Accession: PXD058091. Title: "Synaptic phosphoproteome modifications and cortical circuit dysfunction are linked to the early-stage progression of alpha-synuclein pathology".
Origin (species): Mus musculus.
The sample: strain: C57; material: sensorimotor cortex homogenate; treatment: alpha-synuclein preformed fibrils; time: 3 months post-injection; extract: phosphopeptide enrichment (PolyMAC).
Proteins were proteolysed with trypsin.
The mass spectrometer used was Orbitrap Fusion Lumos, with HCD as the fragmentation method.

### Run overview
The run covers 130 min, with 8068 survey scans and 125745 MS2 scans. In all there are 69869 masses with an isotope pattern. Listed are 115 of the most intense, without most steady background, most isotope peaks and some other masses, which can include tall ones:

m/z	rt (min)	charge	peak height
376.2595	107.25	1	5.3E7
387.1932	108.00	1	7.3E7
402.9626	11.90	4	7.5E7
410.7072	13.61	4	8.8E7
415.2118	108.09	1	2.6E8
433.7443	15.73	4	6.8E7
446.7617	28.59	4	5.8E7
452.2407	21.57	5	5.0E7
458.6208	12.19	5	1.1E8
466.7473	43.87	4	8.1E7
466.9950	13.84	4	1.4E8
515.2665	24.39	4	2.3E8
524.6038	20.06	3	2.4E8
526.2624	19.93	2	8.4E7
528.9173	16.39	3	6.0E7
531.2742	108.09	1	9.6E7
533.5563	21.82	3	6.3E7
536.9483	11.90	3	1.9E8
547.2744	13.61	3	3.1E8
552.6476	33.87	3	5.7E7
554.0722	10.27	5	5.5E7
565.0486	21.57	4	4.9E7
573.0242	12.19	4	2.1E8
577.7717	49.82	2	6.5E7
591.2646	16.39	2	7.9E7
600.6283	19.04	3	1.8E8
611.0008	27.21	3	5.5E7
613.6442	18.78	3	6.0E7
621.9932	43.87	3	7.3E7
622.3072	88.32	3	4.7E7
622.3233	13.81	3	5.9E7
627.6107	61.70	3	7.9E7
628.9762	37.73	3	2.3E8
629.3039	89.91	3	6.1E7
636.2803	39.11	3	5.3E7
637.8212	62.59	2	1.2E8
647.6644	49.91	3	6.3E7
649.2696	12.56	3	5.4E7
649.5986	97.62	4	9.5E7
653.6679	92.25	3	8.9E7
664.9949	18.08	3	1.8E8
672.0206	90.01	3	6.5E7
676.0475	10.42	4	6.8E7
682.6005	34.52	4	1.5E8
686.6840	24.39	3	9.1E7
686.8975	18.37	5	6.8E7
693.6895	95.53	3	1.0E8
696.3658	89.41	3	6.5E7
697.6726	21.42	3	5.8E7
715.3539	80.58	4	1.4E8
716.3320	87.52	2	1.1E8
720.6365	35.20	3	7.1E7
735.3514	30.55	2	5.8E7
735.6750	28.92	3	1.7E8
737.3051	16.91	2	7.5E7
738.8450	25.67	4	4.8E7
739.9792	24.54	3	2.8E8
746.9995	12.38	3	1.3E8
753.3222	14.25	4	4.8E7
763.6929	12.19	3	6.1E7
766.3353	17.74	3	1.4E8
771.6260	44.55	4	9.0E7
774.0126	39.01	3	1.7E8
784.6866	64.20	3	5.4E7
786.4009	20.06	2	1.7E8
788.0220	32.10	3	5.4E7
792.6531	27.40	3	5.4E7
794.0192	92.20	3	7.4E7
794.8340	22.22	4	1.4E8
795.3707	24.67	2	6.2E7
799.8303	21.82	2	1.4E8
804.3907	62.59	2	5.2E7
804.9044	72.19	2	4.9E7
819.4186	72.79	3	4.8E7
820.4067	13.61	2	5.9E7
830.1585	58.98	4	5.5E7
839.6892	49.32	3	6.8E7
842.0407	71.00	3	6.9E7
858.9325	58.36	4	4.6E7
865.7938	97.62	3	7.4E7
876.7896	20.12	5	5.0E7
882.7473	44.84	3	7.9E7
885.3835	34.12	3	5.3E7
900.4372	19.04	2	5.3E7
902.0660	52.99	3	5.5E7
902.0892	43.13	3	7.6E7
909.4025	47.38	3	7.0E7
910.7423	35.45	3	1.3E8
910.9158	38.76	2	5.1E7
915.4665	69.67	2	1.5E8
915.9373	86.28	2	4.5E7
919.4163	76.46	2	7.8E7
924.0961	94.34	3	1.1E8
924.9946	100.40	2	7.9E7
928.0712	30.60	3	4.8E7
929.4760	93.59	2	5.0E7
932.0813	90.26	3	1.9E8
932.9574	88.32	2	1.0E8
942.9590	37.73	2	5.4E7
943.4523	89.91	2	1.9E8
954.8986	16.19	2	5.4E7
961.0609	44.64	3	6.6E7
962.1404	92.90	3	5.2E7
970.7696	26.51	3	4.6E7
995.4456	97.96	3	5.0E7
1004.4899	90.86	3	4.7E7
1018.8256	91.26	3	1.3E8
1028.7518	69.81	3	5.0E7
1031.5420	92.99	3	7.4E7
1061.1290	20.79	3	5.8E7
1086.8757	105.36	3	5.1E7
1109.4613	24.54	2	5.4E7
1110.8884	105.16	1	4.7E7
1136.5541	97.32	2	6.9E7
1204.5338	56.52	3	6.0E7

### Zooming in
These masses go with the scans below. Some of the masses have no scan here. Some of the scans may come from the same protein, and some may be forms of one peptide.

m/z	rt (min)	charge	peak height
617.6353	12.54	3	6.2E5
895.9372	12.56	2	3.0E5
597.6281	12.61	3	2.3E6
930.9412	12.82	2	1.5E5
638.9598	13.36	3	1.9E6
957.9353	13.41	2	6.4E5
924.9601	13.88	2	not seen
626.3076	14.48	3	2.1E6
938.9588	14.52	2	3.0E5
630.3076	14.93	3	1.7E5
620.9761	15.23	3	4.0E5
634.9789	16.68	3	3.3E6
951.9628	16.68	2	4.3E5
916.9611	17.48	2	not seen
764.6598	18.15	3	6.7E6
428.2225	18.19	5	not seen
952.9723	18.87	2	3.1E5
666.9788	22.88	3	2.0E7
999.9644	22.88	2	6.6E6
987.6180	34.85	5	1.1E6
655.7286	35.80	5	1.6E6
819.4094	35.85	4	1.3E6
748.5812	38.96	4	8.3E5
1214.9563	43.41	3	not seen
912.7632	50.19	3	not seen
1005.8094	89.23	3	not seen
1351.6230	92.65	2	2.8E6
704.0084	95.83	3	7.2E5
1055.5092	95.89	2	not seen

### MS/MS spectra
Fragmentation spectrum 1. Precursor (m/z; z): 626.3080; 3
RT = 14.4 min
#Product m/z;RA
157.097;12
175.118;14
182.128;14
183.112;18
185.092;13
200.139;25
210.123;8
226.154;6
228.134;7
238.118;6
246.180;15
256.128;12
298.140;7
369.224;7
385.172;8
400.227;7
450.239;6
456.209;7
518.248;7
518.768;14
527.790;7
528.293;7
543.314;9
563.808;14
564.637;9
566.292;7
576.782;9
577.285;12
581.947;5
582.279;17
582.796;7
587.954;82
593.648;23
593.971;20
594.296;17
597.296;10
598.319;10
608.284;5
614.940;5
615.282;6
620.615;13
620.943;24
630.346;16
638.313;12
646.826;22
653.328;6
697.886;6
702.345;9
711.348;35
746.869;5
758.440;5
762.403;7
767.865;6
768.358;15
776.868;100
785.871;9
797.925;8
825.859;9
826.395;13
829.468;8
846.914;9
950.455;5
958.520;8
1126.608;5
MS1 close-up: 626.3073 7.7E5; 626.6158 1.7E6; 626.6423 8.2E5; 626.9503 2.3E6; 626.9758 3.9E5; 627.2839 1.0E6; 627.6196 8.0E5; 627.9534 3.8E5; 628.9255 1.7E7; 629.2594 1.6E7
Annotation: 246.18 (y2+ +VK), 543.31 (y5+ +PAE), 630.35 (y6+ +S), 758.44 (y7+ +K), 829.47 (y8+ +A), 958.52 (y9+ +E), 1126.61 (y11+ +PA), 563.81 (y11++), 711.35 (y13++ +KS[Phospho]), 746.87 (y14++ +A), 846.91 (y16++ +AE), 597.30 (y17+++ +P), 185.09 (b2+ +SP), 256.13 (b3+ +A), 385.17 (b4+ +E), 456.21 (b5+ +A), 598.32 (y12-H3PO4++), 702.35 (y13-H2O++), 697.89 (y14-H3PO4++), 762.40 (y15-H3PO4++), 797.93 (y16-H3PO4++), 238.12 (b3-H2O+), 566.29 (b6-H2O+), 653.33 (b7-H3PO4+), 950.46 (b10-H3PO4+), 615.28 (b12-H2O++), 157.10 (a2+), 228.13 (a3+), 593.65 (p-H3PO4+++), 298.14 (int. PAE)
Top hit: SPAEAKS[Phospho]PAEAKSPAEVK 0.99

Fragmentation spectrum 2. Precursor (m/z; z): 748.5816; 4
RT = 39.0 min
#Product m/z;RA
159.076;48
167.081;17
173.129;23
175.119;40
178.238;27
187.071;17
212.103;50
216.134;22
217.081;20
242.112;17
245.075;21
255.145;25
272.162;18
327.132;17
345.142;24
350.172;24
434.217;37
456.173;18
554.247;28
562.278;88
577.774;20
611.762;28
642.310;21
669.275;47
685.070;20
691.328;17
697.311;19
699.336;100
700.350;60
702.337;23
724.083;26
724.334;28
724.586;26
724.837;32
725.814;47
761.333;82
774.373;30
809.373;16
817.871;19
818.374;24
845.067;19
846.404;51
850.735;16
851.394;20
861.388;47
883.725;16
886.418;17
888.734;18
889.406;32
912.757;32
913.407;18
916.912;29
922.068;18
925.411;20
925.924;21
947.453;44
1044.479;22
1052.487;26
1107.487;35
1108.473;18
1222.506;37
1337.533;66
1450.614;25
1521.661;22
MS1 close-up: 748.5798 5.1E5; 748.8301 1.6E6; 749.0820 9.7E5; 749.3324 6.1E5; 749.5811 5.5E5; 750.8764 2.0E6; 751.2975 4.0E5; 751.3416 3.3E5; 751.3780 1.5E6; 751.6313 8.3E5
Annotation: 175.12 (y1+ +R), 434.22 (y3+ +C[Carbamidomethyl]V), 562.28 (y4+ +Q), 699.34 (y5+ +H), 350.17 (y5++), 846.40 (y6+ +F), 947.45 (y7+ +T), 1107.49 (y8+ +C[Carbamidomethyl]), 554.25 (y8++), 1222.51 (y9+ +D), 611.76 (y9++), 1337.53 (y10+ +D), 669.28 (y10++), 1450.61 (y11+ +I), 725.81 (y11++), 1521.66 (y12+ +A), 761.33 (y12++), 817.87 (y13++ +I), 861.39 (y14++ +S), 925.41 (y15++ +Q), 159.08 (b2+ +GT), 345.14 (b4+ +AD), 809.37 (y13-NH3++), 916.91 (y15-NH3++), 1052.49 (y18-H3PO4++), 212.10 (b3-H2O+), 327.13 (b4-H2O+), 456.17 (b5-H2O+), 1044.48 (b11-H3PO4+), 724.08 (p-H3PO4++++), 187.07 (int. AD), 216.13 (int. SK), 217.08 (int. DE-CO), 245.08 (int. DE), 272.16 (int. SIA), 724.33 (p-H3PO4++++ 13C), 724.59 (p-H3PO4++++ 13C2), 724.84 (p-H3PO4++++ 13C3), 818.37 (y13++ 13C)
Top hit: GTADETSKS[Phospho]GKQSIAIDDC[Carbamidomethyl]TFHQC[Carbamidomethyl]VR 0.85; alternatively GTADETS[Phospho]KSGKQSIAIDDC[Carbamidomethyl]TFHQC[Carbamidomethyl]VR 0.10

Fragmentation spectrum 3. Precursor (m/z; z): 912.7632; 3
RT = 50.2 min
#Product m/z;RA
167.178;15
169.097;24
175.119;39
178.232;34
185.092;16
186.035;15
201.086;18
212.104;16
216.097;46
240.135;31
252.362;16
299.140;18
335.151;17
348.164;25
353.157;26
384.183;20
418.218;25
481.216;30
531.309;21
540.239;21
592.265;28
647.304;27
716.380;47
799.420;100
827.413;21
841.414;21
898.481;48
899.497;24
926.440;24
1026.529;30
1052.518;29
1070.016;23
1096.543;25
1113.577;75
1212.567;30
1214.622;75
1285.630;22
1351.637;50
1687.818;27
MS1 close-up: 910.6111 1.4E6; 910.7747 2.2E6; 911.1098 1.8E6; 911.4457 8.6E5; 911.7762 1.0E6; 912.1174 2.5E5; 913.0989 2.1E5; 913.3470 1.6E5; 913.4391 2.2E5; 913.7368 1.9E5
Annotation: 175.12 (y1+ +R), 418.22 (y3+ +GW), 531.31 (y4+ +I), 716.38 (y6+ +GQ), 216.10 (b2+ +SQ), 353.16 (b3+ +H), 481.22 (b4+ +Q), 592.27 (b10++), 799.42 (y7-H3PO4+), 898.48 (y8-H3PO4+), 1026.53 (y9-H3PO4+), 1113.58 (y10-H3PO4+), 1214.62 (y11-H3PO4+), 335.15 (b3-H2O+), 540.24 (b9-NH3++), 647.30 (b11-H2O++)
Top hit: SQHQTKEEQSQITSQVT[Phospho]GQIGWR 0.99

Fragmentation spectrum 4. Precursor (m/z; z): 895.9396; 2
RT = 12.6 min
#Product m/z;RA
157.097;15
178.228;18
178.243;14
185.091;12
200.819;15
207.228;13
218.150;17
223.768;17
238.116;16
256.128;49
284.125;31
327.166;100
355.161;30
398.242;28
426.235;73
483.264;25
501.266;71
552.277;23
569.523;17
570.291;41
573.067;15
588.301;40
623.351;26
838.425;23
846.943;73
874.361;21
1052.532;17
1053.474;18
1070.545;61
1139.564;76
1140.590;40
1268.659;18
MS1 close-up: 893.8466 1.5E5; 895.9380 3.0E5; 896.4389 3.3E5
Annotation: 218.15 (y2+ +AK), 501.27 (y5+ +PGE), 588.30 (y6+ +S), 1070.55 (y11+), 185.09 (b2+ +SP), 256.13 (b3+ +A), 327.17 (b4+ +A), 426.24 (b5+ +V), 570.29 (y6-H2O+), 1052.53 (y11-H2O+), 1139.56 (y12-H3PO4+), 238.12 (b3-H2O+), 623.35 (b7-H3PO4+), 157.10 (a2+), 398.24 (a5+), 846.94 (p-H3PO4++), 284.13 (int. PGE), 355.16 (int. PGEA)
Top hit: SPAAVKS[Phospho]PGEAKSPGEAK 0.99

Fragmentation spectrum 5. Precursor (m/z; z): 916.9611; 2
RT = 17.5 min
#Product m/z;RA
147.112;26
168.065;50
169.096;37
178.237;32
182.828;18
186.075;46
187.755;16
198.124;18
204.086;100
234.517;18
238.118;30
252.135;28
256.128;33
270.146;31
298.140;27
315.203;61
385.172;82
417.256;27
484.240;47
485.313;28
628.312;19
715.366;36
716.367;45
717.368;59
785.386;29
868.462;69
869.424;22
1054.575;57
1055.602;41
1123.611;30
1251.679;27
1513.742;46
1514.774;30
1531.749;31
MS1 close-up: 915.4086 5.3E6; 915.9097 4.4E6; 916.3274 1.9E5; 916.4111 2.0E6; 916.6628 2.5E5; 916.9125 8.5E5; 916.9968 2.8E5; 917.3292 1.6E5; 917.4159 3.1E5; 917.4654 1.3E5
Annotation: 147.11 (y1+ +K), 485.31 (y5+), 1054.58 (y11+), 256.13 (b3+ +SPA), 385.17 (b4+ +E), 484.24 (b5+ +V), 1123.61 (y12-H3PO4+), 716.37 (y14-NH3++), 238.12 (b3-H2O+), 298.14 (int. PAE)
Top hit: SPAEVKS[Phospho]PGEAKSPAAVK 0.90

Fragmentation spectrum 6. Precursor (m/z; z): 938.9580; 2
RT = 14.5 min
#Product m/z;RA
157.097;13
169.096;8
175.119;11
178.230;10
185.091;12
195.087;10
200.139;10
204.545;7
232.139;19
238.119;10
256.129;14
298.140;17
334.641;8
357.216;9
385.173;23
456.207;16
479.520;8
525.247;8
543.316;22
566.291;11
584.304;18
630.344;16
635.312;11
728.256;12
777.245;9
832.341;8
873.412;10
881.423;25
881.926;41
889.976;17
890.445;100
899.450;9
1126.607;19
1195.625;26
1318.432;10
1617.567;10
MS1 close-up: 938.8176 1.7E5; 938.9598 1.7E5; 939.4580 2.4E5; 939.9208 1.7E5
The same neutral mass as scan 1, in a different charge state and at about the same time. The peaks in common include scan 1's b2+, b3+, b4+, b5+, y5+, y6+ and y11+.
Annotation: 543.32 (y5+), 630.34 (y6+ +S), 1126.61 (y11+), 185.09 (b2+ +SP), 256.13 (b3+ +A), 385.17 (b4+ +E), 456.21 (b5+ +A), 584.30 (b6+ +K), 357.22 (y3-H2O+), 1195.63 (y12-H3PO4+), 238.12 (b3-H2O+), 566.29 (b6-H2O+), 157.10 (a2+), 889.98 (p-H3PO4++), 298.14 (int. PAE)
Top hit: SPAEAKS[Phospho]PAEAKSPAEVK 0.90

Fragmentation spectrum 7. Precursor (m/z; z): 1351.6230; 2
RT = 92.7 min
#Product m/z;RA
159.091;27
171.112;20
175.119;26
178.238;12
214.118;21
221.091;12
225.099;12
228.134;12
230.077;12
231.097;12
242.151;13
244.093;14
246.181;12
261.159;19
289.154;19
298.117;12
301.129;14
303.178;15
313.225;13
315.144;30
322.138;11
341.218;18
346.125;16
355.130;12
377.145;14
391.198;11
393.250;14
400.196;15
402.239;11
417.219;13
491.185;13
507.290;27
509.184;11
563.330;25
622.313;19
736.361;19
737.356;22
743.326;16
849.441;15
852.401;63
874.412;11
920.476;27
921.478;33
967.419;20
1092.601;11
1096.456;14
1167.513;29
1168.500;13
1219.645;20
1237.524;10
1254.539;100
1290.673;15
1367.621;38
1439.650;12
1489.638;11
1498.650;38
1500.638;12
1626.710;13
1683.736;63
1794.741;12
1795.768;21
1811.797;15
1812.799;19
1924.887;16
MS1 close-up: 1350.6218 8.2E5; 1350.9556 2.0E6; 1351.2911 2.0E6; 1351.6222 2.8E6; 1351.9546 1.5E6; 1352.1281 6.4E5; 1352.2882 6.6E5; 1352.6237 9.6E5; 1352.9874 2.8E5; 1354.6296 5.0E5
Annotation: 175.12 (y1+ +R), 303.18 (y2+ +Q), 563.33 (y4+ +FI), 852.40 (y6+ +C[Carbamidomethyl]E), 967.42 (y7+ +D), 1096.46 (y8+ +E), 1167.51 (y9+ +A), 1254.54 (y10+ +S), 1367.62 (y11+ +I), 1498.65 (y12+ +M), 1626.71 (y13+ +Q), 1683.74 (y14+ +G), 1811.80 (y15+ +Q), 1924.89 (y16+ +L), 214.12 (b2+ +VN), 400.20 (b3+ +W), 1237.52 (y10-NH3+), 874.41 (b7-NH3+), 242.15 (int. LQ), 261.16 (int. FI), 301.13 (int. NW), 315.14 (int. WQ), 159.09 (W immonium), 1812.80 (y15+ 13C)
Top hit: VNWQSYLQGQMISAEDC[Carbamidomethyl]EFIQR 0.99
Apparently also in the isolation window: GILGYTEDQVVSC[Carbamidomethyl]DFNSNSHSSTFDAGAGIALNDNFVK, charge 3, m/z 1350.62; its peaks: 171.11 (b2+), 246.18 (y2+), 341.22 (b4+), 393.25 (y3+), 507.29 (y4+), 622.31 (y5+), 736.36 (y6+), 849.44 (y7+), 920.48 (y8+)

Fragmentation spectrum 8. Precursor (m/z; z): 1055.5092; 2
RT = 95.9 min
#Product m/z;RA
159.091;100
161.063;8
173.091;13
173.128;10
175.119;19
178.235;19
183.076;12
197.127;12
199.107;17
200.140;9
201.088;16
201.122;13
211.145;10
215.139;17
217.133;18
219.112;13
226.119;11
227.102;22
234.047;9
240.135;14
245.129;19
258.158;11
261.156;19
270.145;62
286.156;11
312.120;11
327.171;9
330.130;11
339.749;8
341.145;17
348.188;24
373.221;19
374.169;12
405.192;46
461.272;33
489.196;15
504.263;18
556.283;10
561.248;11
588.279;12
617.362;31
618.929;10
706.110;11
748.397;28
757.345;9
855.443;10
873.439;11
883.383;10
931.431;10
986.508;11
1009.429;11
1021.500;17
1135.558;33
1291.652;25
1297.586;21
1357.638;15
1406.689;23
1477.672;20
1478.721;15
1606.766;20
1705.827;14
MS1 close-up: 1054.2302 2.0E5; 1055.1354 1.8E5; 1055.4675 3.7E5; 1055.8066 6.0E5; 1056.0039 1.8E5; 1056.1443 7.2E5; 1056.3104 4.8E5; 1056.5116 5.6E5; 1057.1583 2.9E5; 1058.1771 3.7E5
Annotation: 261.16 (y2+ +NK), 348.19 (y3+ +S), 461.27 (y4+ +L), 617.36 (y6+ +GV), 748.40 (y7+ +M), 1135.56 (y10+ +NC[Carbamidomethyl]I), 1291.65 (y12+ +GV), 1406.69 (y13+ +D), 1606.77 (y15+ +EA), 1705.83 (y16+ +V), 219.11 (b2+ +FA), 405.19 (b3+ +W), 504.26 (b4+ +V), 173.09 (int. EA-CO), 173.13 (int. LS-CO), 183.08 (int. EA-H2O), 201.09 (int. EA), 201.12 (int. LS), 258.16 (int. WV-CO), 286.16 (int. WV), 159.09 (W immonium)
Top hit: FAWVEADGVNC[Carbamidomethyl]IMGVLSNK 0.99

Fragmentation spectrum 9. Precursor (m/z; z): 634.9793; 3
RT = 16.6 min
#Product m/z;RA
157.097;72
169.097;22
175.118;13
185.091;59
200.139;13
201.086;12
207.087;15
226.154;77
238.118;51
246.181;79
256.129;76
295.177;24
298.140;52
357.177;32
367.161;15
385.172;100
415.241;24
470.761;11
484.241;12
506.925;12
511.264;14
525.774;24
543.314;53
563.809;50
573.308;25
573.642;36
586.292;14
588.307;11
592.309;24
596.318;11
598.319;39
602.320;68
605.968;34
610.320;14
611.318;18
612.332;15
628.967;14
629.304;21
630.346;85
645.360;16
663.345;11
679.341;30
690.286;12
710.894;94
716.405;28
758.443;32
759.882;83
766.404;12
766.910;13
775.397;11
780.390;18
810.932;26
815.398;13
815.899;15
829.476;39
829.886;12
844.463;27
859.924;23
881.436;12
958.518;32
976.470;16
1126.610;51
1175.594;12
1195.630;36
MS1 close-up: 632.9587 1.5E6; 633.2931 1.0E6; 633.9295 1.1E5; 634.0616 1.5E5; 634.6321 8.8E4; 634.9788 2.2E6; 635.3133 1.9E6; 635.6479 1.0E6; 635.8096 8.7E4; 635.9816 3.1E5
Annotation: 246.18 (y2+ +VK), 543.31 (y5+ +PAE), 630.35 (y6+ +S), 758.44 (y7+ +K), 829.48 (y8+ +A), 415.24 (y8++), 958.52 (y9+ +E), 1126.61 (y11+ +PA), 563.81 (y11++), 759.88 (y14++ +PKS[Phospho]), 859.92 (y16++ +AE), 605.97 (y17+++ +P), 185.09 (b2+ +SP), 256.13 (b3+ +A), 385.17 (b4+ +E), 610.32 (b6+ +PK), 612.33 (y6-H2O+), 470.76 (y9-H2O++), 1195.63 (y12-H3PO4+), 598.32 (y12-H3PO4++), 710.89 (y14-H3PO4++), 815.40 (y15-H2O++), 810.93 (y16-H3PO4++), 238.12 (b3-H2O+), 367.16 (b4-H2O+), 592.31 (b6-H2O+), 679.34 (b7-H3PO4+), 976.47 (b10-H3PO4+), 1175.59 (b12-H3PO4+), 588.31 (b12-H3PO4++), 780.39 (b16-H3PO4++), 157.10 (a2+), 357.18 (a4+), 602.32 (p-H3PO4+++), 629.30 (p-NH3+++), 169.10 (int. PA), 200.14 (int. AK), 201.09 (int. AE), 226.15 (int. PK), 298.14 (int. PAE), 690.29 (int. PAEPKS[Phospho]), 815.90 (y15-H2O++ 13C)
Top hit: SPAEPKS[Phospho]PAEAKSPAEVK 0.99

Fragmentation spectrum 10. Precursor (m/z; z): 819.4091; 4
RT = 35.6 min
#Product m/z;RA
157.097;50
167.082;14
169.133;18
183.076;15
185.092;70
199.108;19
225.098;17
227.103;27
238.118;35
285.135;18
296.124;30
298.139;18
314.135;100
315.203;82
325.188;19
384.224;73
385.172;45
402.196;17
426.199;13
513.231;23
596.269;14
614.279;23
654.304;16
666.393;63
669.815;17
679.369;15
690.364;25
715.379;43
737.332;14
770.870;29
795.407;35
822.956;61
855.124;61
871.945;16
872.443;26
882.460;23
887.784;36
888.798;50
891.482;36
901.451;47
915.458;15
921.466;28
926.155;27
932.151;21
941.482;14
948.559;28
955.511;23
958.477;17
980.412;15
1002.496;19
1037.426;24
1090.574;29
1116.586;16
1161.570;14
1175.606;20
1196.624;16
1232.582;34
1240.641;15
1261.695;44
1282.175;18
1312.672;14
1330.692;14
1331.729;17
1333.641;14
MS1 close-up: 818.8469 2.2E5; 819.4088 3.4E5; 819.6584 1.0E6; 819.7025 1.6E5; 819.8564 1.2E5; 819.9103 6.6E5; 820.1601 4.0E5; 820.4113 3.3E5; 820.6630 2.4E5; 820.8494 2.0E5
Annotation: 315.20 (y3+ +PAK), 715.38 (y12++), 871.95 (y15++ +PTD), 887.78 (y23+++), 921.47 (y24+++ +T), 185.09 (b2+ +SP), 314.14 (b3+ +E), 385.17 (b4+ +A), 513.23 (b5+ +Q), 614.28 (b6+ +T), 384.22 (y4-H3PO4+), 666.39 (y12-H3PO4++), 822.96 (y15-H3PO4++), 891.48 (y16-H3PO4++), 1282.18 (y23-H3PO4++), 167.08 (b2-H2O+), 296.12 (b3-H2O+), 596.27 (b6-H2O+), 157.10 (a2+), 199.11 (int. TP), 227.10 (int. PE), 298.14 (int. PEA), 325.19 (int. PVQ), 426.20 (int. PEAQ), 654.30 (int. PVQEEA), 872.44 (y15++ 13C)
Top hit: SPEAQTPVQEEAKHPTDIRPPEQVKS[Phospho]PAK 0.90

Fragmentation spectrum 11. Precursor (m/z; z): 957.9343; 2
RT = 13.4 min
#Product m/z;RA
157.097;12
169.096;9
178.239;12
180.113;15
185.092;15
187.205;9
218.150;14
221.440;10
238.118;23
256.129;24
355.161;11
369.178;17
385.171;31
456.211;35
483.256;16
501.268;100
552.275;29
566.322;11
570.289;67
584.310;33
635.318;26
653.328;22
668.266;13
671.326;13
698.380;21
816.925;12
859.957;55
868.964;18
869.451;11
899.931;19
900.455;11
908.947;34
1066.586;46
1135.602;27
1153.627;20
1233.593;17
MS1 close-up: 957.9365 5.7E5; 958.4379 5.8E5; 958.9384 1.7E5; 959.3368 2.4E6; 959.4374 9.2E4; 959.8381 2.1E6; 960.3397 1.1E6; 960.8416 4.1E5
Annotation: 218.15 (y2+ +AK), 501.27 (y5+ +PGE), 668.27 (y6+ +S[Phospho]), 185.09 (b2+ +SP), 256.13 (b3+ +A), 385.17 (b4+ +E), 456.21 (b5+ +A), 584.31 (b6+ +K), 483.26 (y5-H2O+), 570.29 (y6-H3PO4+), 698.38 (y7-H3PO4+), 1066.59 (y11-H3PO4+), 1233.59 (y12-H3PO4+), 238.12 (b3-H2O+), 653.33 (b7-H3PO4+), 157.10 (a2+), 908.95 (p-H3PO4++), 169.10 (int. PA), 355.16 (int. PGEA), 369.18 (int. PAEA)
Top hit: SPAEAKS[Phospho]PATVKS[Phospho]PGEAK 0.98

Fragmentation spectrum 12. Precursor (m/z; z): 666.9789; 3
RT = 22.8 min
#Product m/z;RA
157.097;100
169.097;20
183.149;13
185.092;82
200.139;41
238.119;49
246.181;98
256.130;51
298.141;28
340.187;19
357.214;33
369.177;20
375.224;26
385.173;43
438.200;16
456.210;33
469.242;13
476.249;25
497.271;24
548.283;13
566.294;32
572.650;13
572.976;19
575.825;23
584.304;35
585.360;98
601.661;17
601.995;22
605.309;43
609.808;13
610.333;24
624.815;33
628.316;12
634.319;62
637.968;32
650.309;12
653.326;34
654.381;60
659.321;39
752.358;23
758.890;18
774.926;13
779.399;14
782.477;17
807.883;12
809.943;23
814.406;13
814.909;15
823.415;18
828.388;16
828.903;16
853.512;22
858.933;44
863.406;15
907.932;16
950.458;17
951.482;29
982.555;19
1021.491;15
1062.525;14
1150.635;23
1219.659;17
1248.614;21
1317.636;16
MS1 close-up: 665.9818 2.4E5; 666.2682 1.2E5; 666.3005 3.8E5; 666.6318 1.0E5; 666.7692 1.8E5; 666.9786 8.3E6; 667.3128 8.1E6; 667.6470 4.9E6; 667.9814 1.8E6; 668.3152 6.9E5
Annotation: 246.18 (y2+ +VK), 375.22 (y3+ +E), 585.36 (y5+ +PI), 752.36 (y6+ +S[Phospho]), 951.48 (y8+ +AK), 476.25 (y8++), 1248.61 (y11+ +PAE), 624.82 (y11++), 807.88 (y14++ +AKS[Phospho]), 637.97 (y17+++ +PAE), 185.09 (b2+ +SP), 256.13 (b3+ +A), 385.17 (b4+ +E), 456.21 (b5+ +A), 584.30 (b6+ +K), 357.21 (y3-H2O+), 654.38 (y6-H3PO4+), 782.48 (y7-H3PO4+), 853.51 (y8-H3PO4+), 982.56 (y9-H3PO4+), 1062.53 (y9-H2O+), 1150.64 (y11-H3PO4+), 575.83 (y11-H3PO4++), 1317.64 (y12-H3PO4+), 659.32 (y12-H3PO4++), 758.89 (y14-H3PO4++), 823.42 (y15-H3PO4++), 863.41 (y15-H2O++), 858.93 (y16-H3PO4++), 238.12 (b3-H2O+), 438.20 (b5-H2O+), 566.29 (b6-H2O+), 653.33 (b7-H3PO4+), 950.46 (b10-H3PO4+), 1021.49 (b11-H3PO4+), 828.39 (b16-H3PO4++), 157.10 (a2+), 634.32 (p-H3PO4+++), 169.10 (int. PA), 200.14 (int. AK), 298.14 (int. PAE), 340.19 (int. PIE), 369.18 (int. PAEA), 497.27 (int. PAEAK)
Top hit: SPAEAKS[Phospho]PAEAKS[Phospho]PIEVK 0.99

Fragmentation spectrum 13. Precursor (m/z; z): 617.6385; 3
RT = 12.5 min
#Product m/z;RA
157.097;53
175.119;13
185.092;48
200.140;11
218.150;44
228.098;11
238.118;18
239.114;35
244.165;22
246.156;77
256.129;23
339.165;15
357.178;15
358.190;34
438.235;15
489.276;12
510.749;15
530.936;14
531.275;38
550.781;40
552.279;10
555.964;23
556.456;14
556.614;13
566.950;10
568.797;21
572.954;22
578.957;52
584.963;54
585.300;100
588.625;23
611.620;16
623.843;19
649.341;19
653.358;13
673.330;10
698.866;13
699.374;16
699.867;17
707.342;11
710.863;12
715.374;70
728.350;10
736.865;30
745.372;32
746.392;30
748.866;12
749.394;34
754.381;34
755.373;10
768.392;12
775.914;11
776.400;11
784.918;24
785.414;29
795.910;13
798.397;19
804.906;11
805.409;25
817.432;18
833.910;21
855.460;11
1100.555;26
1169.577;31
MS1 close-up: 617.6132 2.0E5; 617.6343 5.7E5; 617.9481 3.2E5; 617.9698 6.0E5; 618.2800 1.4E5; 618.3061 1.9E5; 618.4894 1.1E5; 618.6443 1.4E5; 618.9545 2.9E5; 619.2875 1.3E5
Annotation: 218.15 (y2+ +AK), 531.28 (y5+ +PSE), 746.39 (y7+ +KS), 817.43 (y8+ +A), 1100.56 (y11+ +PGE), 550.78 (y11++), 798.40 (y15++), 833.91 (y16++ +A), 588.63 (y17+++ +P), 185.09 (b2+ +SP), 256.13 (b3+ +A), 357.18 (b4+ +T), 200.14 (y2-H2O+), 1169.58 (y12-H3PO4+), 585.30 (y12-H3PO4++), 649.34 (y13-H3PO4++), 698.87 (y14-H3PO4++), 749.39 (y15-H3PO4++), 784.92 (y16-H3PO4++), 238.12 (b3-H2O+), 339.17 (b4-H2O+), 438.24 (b5-H2O+), 653.36 (b7-H3PO4+), 768.39 (b16-H3PO4++), 157.10 (a2+), 611.62 (p-H2O+++), 699.37 (y14-H3PO4++ 13C), 785.41 (y16-H3PO4++ 13C)
Top hit: SPATVKS[Phospho]PGEAKSPSEAK 0.99

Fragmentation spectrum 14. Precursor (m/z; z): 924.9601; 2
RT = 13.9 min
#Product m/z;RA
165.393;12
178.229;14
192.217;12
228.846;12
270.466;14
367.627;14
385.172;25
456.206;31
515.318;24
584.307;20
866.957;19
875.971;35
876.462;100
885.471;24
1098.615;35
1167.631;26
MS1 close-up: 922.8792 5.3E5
Annotation: 515.32 (y5+), 1098.62 (y11+), 385.17 (b4+), 456.21 (b5+ +A), 584.31 (b6+ +K), 1167.63 (y12-H3PO4+), 875.97 (p-H3PO4++)
Top hit: SPAEAKS[Phospho]PAEAKSPATVK 0.85

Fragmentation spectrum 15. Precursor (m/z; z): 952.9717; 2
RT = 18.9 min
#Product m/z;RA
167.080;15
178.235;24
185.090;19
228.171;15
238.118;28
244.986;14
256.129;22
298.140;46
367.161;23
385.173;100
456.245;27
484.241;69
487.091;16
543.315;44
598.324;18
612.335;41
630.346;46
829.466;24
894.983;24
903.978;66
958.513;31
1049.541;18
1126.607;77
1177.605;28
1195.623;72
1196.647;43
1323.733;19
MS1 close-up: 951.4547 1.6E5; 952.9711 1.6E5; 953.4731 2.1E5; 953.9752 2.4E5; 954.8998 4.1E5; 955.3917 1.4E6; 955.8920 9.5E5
Annotation: 543.32 (y5+), 630.35 (y6+ +S), 829.47 (y8+ +AK), 958.51 (y9+ +E), 1126.61 (y11+ +PA), 185.09 (b2+ +SP), 256.13 (b3+ +A), 385.17 (b4+ +E), 484.24 (b5+ +V), 612.34 (b6+ +K), 228.17 (y2-H2O+), 1195.62 (y12-H3PO4+), 598.32 (y12-H3PO4++), 1323.73 (y13-H3PO4+), 167.08 (b2-H2O+), 238.12 (b3-H2O+), 367.16 (b4-H2O+), 1049.54 (b11-H3PO4+), 1177.61 (b12-H3PO4+), 456.25 (a5+), 903.98 (p-H3PO4++), 298.14 (int. PAE)
Top hit: SPAEVKS[Phospho]PAEAKSPAEVK 0.99

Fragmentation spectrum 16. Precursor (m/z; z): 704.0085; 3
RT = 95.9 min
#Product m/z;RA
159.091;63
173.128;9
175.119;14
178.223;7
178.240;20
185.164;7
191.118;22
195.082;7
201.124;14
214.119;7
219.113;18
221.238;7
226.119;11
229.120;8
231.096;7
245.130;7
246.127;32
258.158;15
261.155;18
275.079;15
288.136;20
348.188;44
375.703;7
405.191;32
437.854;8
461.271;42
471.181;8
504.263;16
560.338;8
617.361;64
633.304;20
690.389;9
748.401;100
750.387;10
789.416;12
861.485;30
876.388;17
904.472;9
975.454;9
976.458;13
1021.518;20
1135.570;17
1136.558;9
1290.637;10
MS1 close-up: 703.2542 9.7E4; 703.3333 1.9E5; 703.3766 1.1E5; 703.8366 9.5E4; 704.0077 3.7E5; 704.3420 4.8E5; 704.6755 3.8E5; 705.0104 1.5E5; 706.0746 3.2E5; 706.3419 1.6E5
Same neutral mass as scan 8, in a different charge state and at about the same time. Shared peaks include scan 8's b3+, b4+, y2+, y3+, y4+, y6+, y7+ and y10+.
Annotation: 261.16 (y2+ +NK), 348.19 (y3+ +S), 461.27 (y4+ +L), 560.34 (y5+ +V), 617.36 (y6+ +G), 748.40 (y7+ +M), 861.49 (y8+ +I), 1021.52 (y9+ +C[Carbamidomethyl]), 1135.57 (y10+ +N), 219.11 (b2+ +FA), 405.19 (b3+ +W), 504.26 (b4+ +V), 633.30 (b5+ +E), 876.39 (b8+ +ADG), 975.45 (b9+ +V), 191.12 (a2+), 173.13 (int. LS-CO), 201.12 (int. LS), 214.12 (int. VN), 229.12 (int. VE), 245.13 (int. IM), 275.08 (int. NC[Carbamidomethyl]), 288.14 (int. MGV), 159.09 (W immonium)
Top hit: FAWVEADGVNC[Carbamidomethyl]IMGVLSNK 0.99

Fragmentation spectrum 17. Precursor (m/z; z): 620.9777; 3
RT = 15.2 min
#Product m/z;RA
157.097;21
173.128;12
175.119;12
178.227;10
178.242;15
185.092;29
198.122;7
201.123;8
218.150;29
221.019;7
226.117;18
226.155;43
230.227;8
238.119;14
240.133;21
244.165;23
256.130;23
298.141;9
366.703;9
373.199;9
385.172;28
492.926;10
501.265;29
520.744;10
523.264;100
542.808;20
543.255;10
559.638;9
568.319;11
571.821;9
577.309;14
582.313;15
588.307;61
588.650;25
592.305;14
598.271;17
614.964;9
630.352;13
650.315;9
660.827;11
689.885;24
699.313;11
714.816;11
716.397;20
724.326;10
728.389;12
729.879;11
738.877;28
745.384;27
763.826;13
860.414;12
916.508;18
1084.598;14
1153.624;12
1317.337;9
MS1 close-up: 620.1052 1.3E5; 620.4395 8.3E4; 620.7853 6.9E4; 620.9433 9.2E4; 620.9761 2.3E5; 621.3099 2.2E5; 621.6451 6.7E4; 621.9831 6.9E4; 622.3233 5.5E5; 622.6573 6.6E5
Annotation: 218.15 (y2+ +AK), 501.27 (y5+ +PGE), 588.31 (y6+ +S), 716.40 (y7+ +K), 916.51 (y9+ +TV), 1084.60 (y11+ +PA), 542.81 (y11++), 738.88 (y14++ +PKS[Phospho]), 185.09 (b2+ +SP), 256.13 (b3+ +A), 385.17 (b4+ +E), 201.12 (y2-NH3+), 1153.62 (y12-H3PO4+), 577.31 (y12-H3PO4++), 689.89 (y14-H3PO4++), 729.88 (y14-H2O++), 238.12 (b3-H2O+), 592.31 (b6-H2O+), 157.10 (a2+), 614.96 (p-H2O+++), 226.16 (int. PK), 298.14 (int. PAE)
Top hit: SPAEPKS[Phospho]PATVKSPGEAK 0.99

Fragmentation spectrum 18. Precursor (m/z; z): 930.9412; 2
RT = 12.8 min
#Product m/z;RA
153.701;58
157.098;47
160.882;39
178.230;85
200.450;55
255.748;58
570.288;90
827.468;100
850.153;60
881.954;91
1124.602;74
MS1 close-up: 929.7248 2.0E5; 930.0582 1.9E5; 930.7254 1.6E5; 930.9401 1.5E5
Annotation: 827.47 (y8+), 1124.60 (y11+ +PAE), 881.95 (p-H3PO4++), 570.29 (int. PGEAKS)
Top hit: S[Phospho]PGEAKSPAEPKSPAEAK 0.30; alternatively SPGEAKS[Phospho]PAEPKSPAEAK 0.25

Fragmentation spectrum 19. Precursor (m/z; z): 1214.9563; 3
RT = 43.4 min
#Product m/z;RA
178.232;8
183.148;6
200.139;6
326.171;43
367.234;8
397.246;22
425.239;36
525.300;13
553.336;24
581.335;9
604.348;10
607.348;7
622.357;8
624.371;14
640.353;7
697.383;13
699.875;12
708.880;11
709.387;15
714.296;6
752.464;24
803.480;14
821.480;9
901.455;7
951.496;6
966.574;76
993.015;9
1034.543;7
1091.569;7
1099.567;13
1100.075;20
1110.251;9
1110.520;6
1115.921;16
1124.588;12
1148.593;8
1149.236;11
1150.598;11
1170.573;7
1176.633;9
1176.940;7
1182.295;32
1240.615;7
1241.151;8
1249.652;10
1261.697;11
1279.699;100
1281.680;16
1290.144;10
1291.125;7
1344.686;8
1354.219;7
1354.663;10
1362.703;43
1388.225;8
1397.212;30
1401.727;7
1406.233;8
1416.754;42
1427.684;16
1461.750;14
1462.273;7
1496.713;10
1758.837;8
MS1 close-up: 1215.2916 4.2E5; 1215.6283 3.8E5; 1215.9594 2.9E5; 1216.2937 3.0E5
Annotation: 697.38 (y6+), 966.57 (y8+ +IR), 1279.70 (y11+ +PTD), 640.35 (y11++), 1416.75 (y12+ +H), 708.88 (y12++), 1099.57 (y19++), 1249.65 (y22++ +AQT), 1362.70 (y24++ +PE), 200.14 (b2+ +AK), 525.30 (b5+ +PLD), 624.37 (b6+ +V), 752.46 (b7+ +K), 1261.70 (y11-H2O+), 699.88 (y12-H2O++), 993.02 (y17-NH3++), 1241.15 (y22-NH3++), 1397.21 (y25-H3PO4++), 607.35 (b6-NH3+), 821.48 (b8-H3PO4+), 901.46 (b8-H2O+), 1427.68 (b13-H2O+), 1290.14 (b24-H3PO4++), 1182.30 (p-H3PO4+++), 326.17 (int. PLD), 425.24 (int. PLDV), 553.34 (int. PLDVK), 709.39 (y12++ 13C), 1100.08 (y19++ 13C)
Top hit: AKPLDVKS[Phospho]PEAQTPVQEEAKHPTDIRPPEQVK 0.90

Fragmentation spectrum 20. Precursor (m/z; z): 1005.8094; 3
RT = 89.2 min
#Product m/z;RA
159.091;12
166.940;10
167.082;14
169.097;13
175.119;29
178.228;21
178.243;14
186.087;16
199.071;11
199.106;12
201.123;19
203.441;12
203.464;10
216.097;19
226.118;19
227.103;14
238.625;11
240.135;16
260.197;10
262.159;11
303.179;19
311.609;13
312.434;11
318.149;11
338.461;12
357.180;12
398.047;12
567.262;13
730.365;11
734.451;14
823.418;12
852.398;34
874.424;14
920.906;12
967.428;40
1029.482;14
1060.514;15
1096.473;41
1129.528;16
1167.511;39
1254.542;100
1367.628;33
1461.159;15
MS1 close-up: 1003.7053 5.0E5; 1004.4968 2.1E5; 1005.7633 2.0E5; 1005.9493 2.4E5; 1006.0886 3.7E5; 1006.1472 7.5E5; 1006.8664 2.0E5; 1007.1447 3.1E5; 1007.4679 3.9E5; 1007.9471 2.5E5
Relative to scan 7, this peptide measures about 313.17 Da heavier. Shared peaks include that scan's y1+, y2+, y6+, y7+, y8+, y9+, y10+ and y11+.
Annotation: 175.12 (y1+ +R), 303.18 (y2+ +Q), 852.40 (y6+), 967.43 (y7+ +D), 1096.47 (y8+ +E), 1167.51 (y9+ +A), 1254.54 (y10+ +S), 1367.63 (y11+ +I), 186.09 (b2+ +AN), 823.42 (b7-H2O+), 201.12 (int. IS), 216.10 (int. QS), 159.09 (W immonium)
Top hit: ANKVNWQSYLQGQMISAEDC[Carbamidomethyl]EFIQR 0.90

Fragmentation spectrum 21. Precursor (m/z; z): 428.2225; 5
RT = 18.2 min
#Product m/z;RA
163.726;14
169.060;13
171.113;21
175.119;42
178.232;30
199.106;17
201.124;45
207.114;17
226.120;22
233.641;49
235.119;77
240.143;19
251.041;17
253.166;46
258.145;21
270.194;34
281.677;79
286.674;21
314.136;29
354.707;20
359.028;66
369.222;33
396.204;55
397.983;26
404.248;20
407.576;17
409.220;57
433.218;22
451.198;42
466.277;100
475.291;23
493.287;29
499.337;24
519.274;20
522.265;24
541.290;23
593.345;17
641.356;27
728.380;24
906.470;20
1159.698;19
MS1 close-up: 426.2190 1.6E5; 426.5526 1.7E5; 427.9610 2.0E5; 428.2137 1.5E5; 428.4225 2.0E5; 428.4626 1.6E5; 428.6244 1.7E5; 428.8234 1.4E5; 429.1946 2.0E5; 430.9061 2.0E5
Annotation: 404.25 (y3+ +KEK), 475.29 (y4+ +A), 286.67 (y5++ +P), 235.12 (b2+ +HP), 451.20 (b4+ +TD), 409.22 (b7++ +IRP), 522.27 (b9++ +PE), 258.15 (y2-H2O+), 641.36 (y6-H3PO4+), 314.14 (int. PTD)
Top hit: HPTDIRPPEQVKS[Phospho]PAKEK 0.90

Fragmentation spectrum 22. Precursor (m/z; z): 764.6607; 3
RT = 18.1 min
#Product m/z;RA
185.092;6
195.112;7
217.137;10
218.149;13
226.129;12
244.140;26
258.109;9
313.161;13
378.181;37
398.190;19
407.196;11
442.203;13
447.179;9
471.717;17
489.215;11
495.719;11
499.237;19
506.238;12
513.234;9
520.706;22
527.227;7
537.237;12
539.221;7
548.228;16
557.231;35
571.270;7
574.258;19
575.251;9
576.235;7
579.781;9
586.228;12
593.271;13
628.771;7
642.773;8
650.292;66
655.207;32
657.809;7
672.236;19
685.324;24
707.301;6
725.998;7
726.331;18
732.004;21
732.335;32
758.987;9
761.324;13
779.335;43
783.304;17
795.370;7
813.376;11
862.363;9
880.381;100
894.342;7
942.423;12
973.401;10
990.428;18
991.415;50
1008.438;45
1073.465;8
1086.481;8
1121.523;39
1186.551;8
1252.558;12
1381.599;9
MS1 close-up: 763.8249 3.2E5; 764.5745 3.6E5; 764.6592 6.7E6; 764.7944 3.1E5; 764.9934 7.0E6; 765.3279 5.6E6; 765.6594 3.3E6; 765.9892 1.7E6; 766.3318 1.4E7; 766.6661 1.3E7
Annotation: 218.15 (y2+ +AK), 378.18 (y3+ +C[Carbamidomethyl]), 506.24 (y4+ +Q), 593.27 (y5+ +S), 650.29 (y6+ +G), 779.34 (y7+ +E), 880.38 (y8+ +T), 1008.44 (y9+ +Q), 1121.52 (y10+ +L), 1252.56 (y11+ +M), 1381.60 (y12+ +E), 244.14 (b2+ +RS), 655.21 (b5+ +S[Phospho]ED), 783.30 (b6+ +K), 520.71 (b8++ +QE), 586.23 (b9++ +M), 642.77 (b10++ +L), 489.22 (y4-NH3+), 761.32 (y7-H2O+), 862.36 (y8-H2O+), 990.43 (y9-H2O+), 991.42 (y9-NH3+), 495.72 (y9-H2O++), 226.13 (b2-H2O+), 313.16 (b3-H3PO4+), 442.20 (b4-H3PO4+), 557.23 (b5-H3PO4+), 685.32 (b6-H3PO4+), 813.38 (b7-H3PO4+), 894.34 (b7-NH3+), 407.20 (b7-H3PO4++), 447.18 (b7-H2O++), 942.42 (b8-H3PO4+), 471.72 (b8-H3PO4++), 1073.47 (b9-H3PO4+), 537.24 (b9-H3PO4++), 1186.55 (b10-H3PO4+), 657.81 (b11-H3PO4++), 732.00 (p-H3PO4+++), 758.99 (p-NH3+++), 258.11 (int. QE), 732.34 (p-H3PO4+++ 13C)
Top hit: RSS[Phospho]EDKQEMLQTEGSQC[Carbamidomethyl]AK 0.70; alternatively RS[Phospho]SEDKQEMLQTEGSQC[Carbamidomethyl]AK 0.25

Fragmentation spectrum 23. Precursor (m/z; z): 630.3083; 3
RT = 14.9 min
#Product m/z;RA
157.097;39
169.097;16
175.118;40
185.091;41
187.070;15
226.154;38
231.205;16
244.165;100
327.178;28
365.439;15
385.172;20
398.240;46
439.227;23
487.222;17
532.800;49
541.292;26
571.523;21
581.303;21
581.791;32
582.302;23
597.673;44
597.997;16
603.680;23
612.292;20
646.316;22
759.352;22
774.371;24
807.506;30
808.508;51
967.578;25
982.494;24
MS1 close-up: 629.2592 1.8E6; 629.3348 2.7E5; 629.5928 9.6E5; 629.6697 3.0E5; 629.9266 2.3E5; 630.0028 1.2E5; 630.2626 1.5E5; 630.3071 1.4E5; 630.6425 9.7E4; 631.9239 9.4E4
Annotation: 244.17 (y2+ +PK), 541.29 (y5+ +PAE), 185.09 (b2+ +SP), 385.17 (b4+ +AE), 982.49 (b10+), 226.15 (y2-H2O+), 582.30 (b12-H2O++), 157.10 (a2+)
Top hit: SPAEVKSPGEAKS[Phospho]PAEPK 0.65; alternatively SPAEVKS[Phospho]PGEAKSPAEPK 0.25

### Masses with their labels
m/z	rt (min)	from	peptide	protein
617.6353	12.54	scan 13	SPATVKS[Phospho]PGEAKSPSEAK	Nefh
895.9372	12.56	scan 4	SPAAVKS[Phospho]PGEAKSPGEAK	Nefh
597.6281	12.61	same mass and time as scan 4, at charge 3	SPAAVKS[Phospho]PGEAKSPGEAK	Nefh
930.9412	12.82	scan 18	S[Phospho]PGEAKSPAEPKSPAEAK (only a guess)	Nefh, if the peptide is right
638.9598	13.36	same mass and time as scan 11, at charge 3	SPAEAKS[Phospho]PATVKS[Phospho]PGEAK	Nefh
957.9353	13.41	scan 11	SPAEAKS[Phospho]PATVKS[Phospho]PGEAK	Nefh
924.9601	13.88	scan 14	SPAEAKS[Phospho]PAEAKSPATVK	Nefh
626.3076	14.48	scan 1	SPAEAKS[Phospho]PAEAKSPAEVK	Nefh
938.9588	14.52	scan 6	SPAEAKS[Phospho]PAEAKSPAEVK	Nefh
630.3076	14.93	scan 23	SPAEVKSPGEAKS[Phospho]PAEPK (site uncertain)	Nefh
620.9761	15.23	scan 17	SPAEPKS[Phospho]PATVKSPGEAK	Nefh
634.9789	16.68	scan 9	SPAEPKS[Phospho]PAEAKSPAEVK	Nefh
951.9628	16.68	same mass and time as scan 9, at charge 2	SPAEPKS[Phospho]PAEAKSPAEVK	Nefh
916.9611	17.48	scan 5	SPAEVKS[Phospho]PGEAKSPAAVK	Nefh
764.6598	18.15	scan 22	RSS[Phospho]EDKQEMLQTEGSQC[Carbamidomethyl]AK (site uncertain)	Atp6v1h
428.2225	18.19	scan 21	HPTDIRPPEQVKS[Phospho]PAKEK	Nefh
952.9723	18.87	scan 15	SPAEVKS[Phospho]PAEAKSPAEVK	Nefh
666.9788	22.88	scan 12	SPAEAKS[Phospho]PAEAKS[Phospho]PIEVK	Nefh
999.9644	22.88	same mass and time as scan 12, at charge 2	SPAEAKS[Phospho]PAEAKS[Phospho]PIEVK	Nefh
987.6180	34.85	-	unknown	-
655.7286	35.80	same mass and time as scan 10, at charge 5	SPEAQTPVQEEAKHPTDIRPPEQVKS[Phospho]PAK	Nefh
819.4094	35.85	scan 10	SPEAQTPVQEEAKHPTDIRPPEQVKS[Phospho]PAK	Nefh
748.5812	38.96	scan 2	GTADETSKS[Phospho]GKQSIAIDDC[Carbamidomethyl]TFHQC[Carbamidomethyl]VR (site uncertain)	Ap2m1
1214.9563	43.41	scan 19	AKPLDVKS[Phospho]PEAQTPVQEEAKHPTDIRPPEQVK	Nefh
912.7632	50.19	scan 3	SQHQTKEEQSQITSQVT[Phospho]GQIGWR	Ap2m1
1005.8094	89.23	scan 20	ANKVNWQSYLQGQMISAEDC[Carbamidomethyl]EFIQR	Atp6v1h
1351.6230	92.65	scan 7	VNWQSYLQGQMISAEDC[Carbamidomethyl]EFIQR	Atp6v1h
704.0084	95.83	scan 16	FAWVEADGVNC[Carbamidomethyl]IMGVLSNK	Atp6v1h
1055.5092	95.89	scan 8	FAWVEADGVNC[Carbamidomethyl]IMGVLSNK	Atp6v1h

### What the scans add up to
- Scans 1, 4, 5, 6, 9, 10, 11, 12, 13, 14, 15, 17, 19, 21 and 23: 14 peptides of Neurofilament heavy polypeptide (Nefh, P19246). These scans cover residues 577-600, 625-648, 661-726, 733-768 and 827-864 of its 1090 residues. Scan 18 may belong here too.
- Scans 2 and 3: 2 peptides of AP-2 complex subunit mu (Ap2m1, P84091). These scans cover residues 140-162 and 228-253 of its 435 residues.
- Scans 7, 8, 16, 20 and 22: 4 peptides of V-type proton ATPase subunit H (Atp6v1h, Q8BVE3). These scans cover residues 28-52, 57-75 and 216-234 of its 483 residues.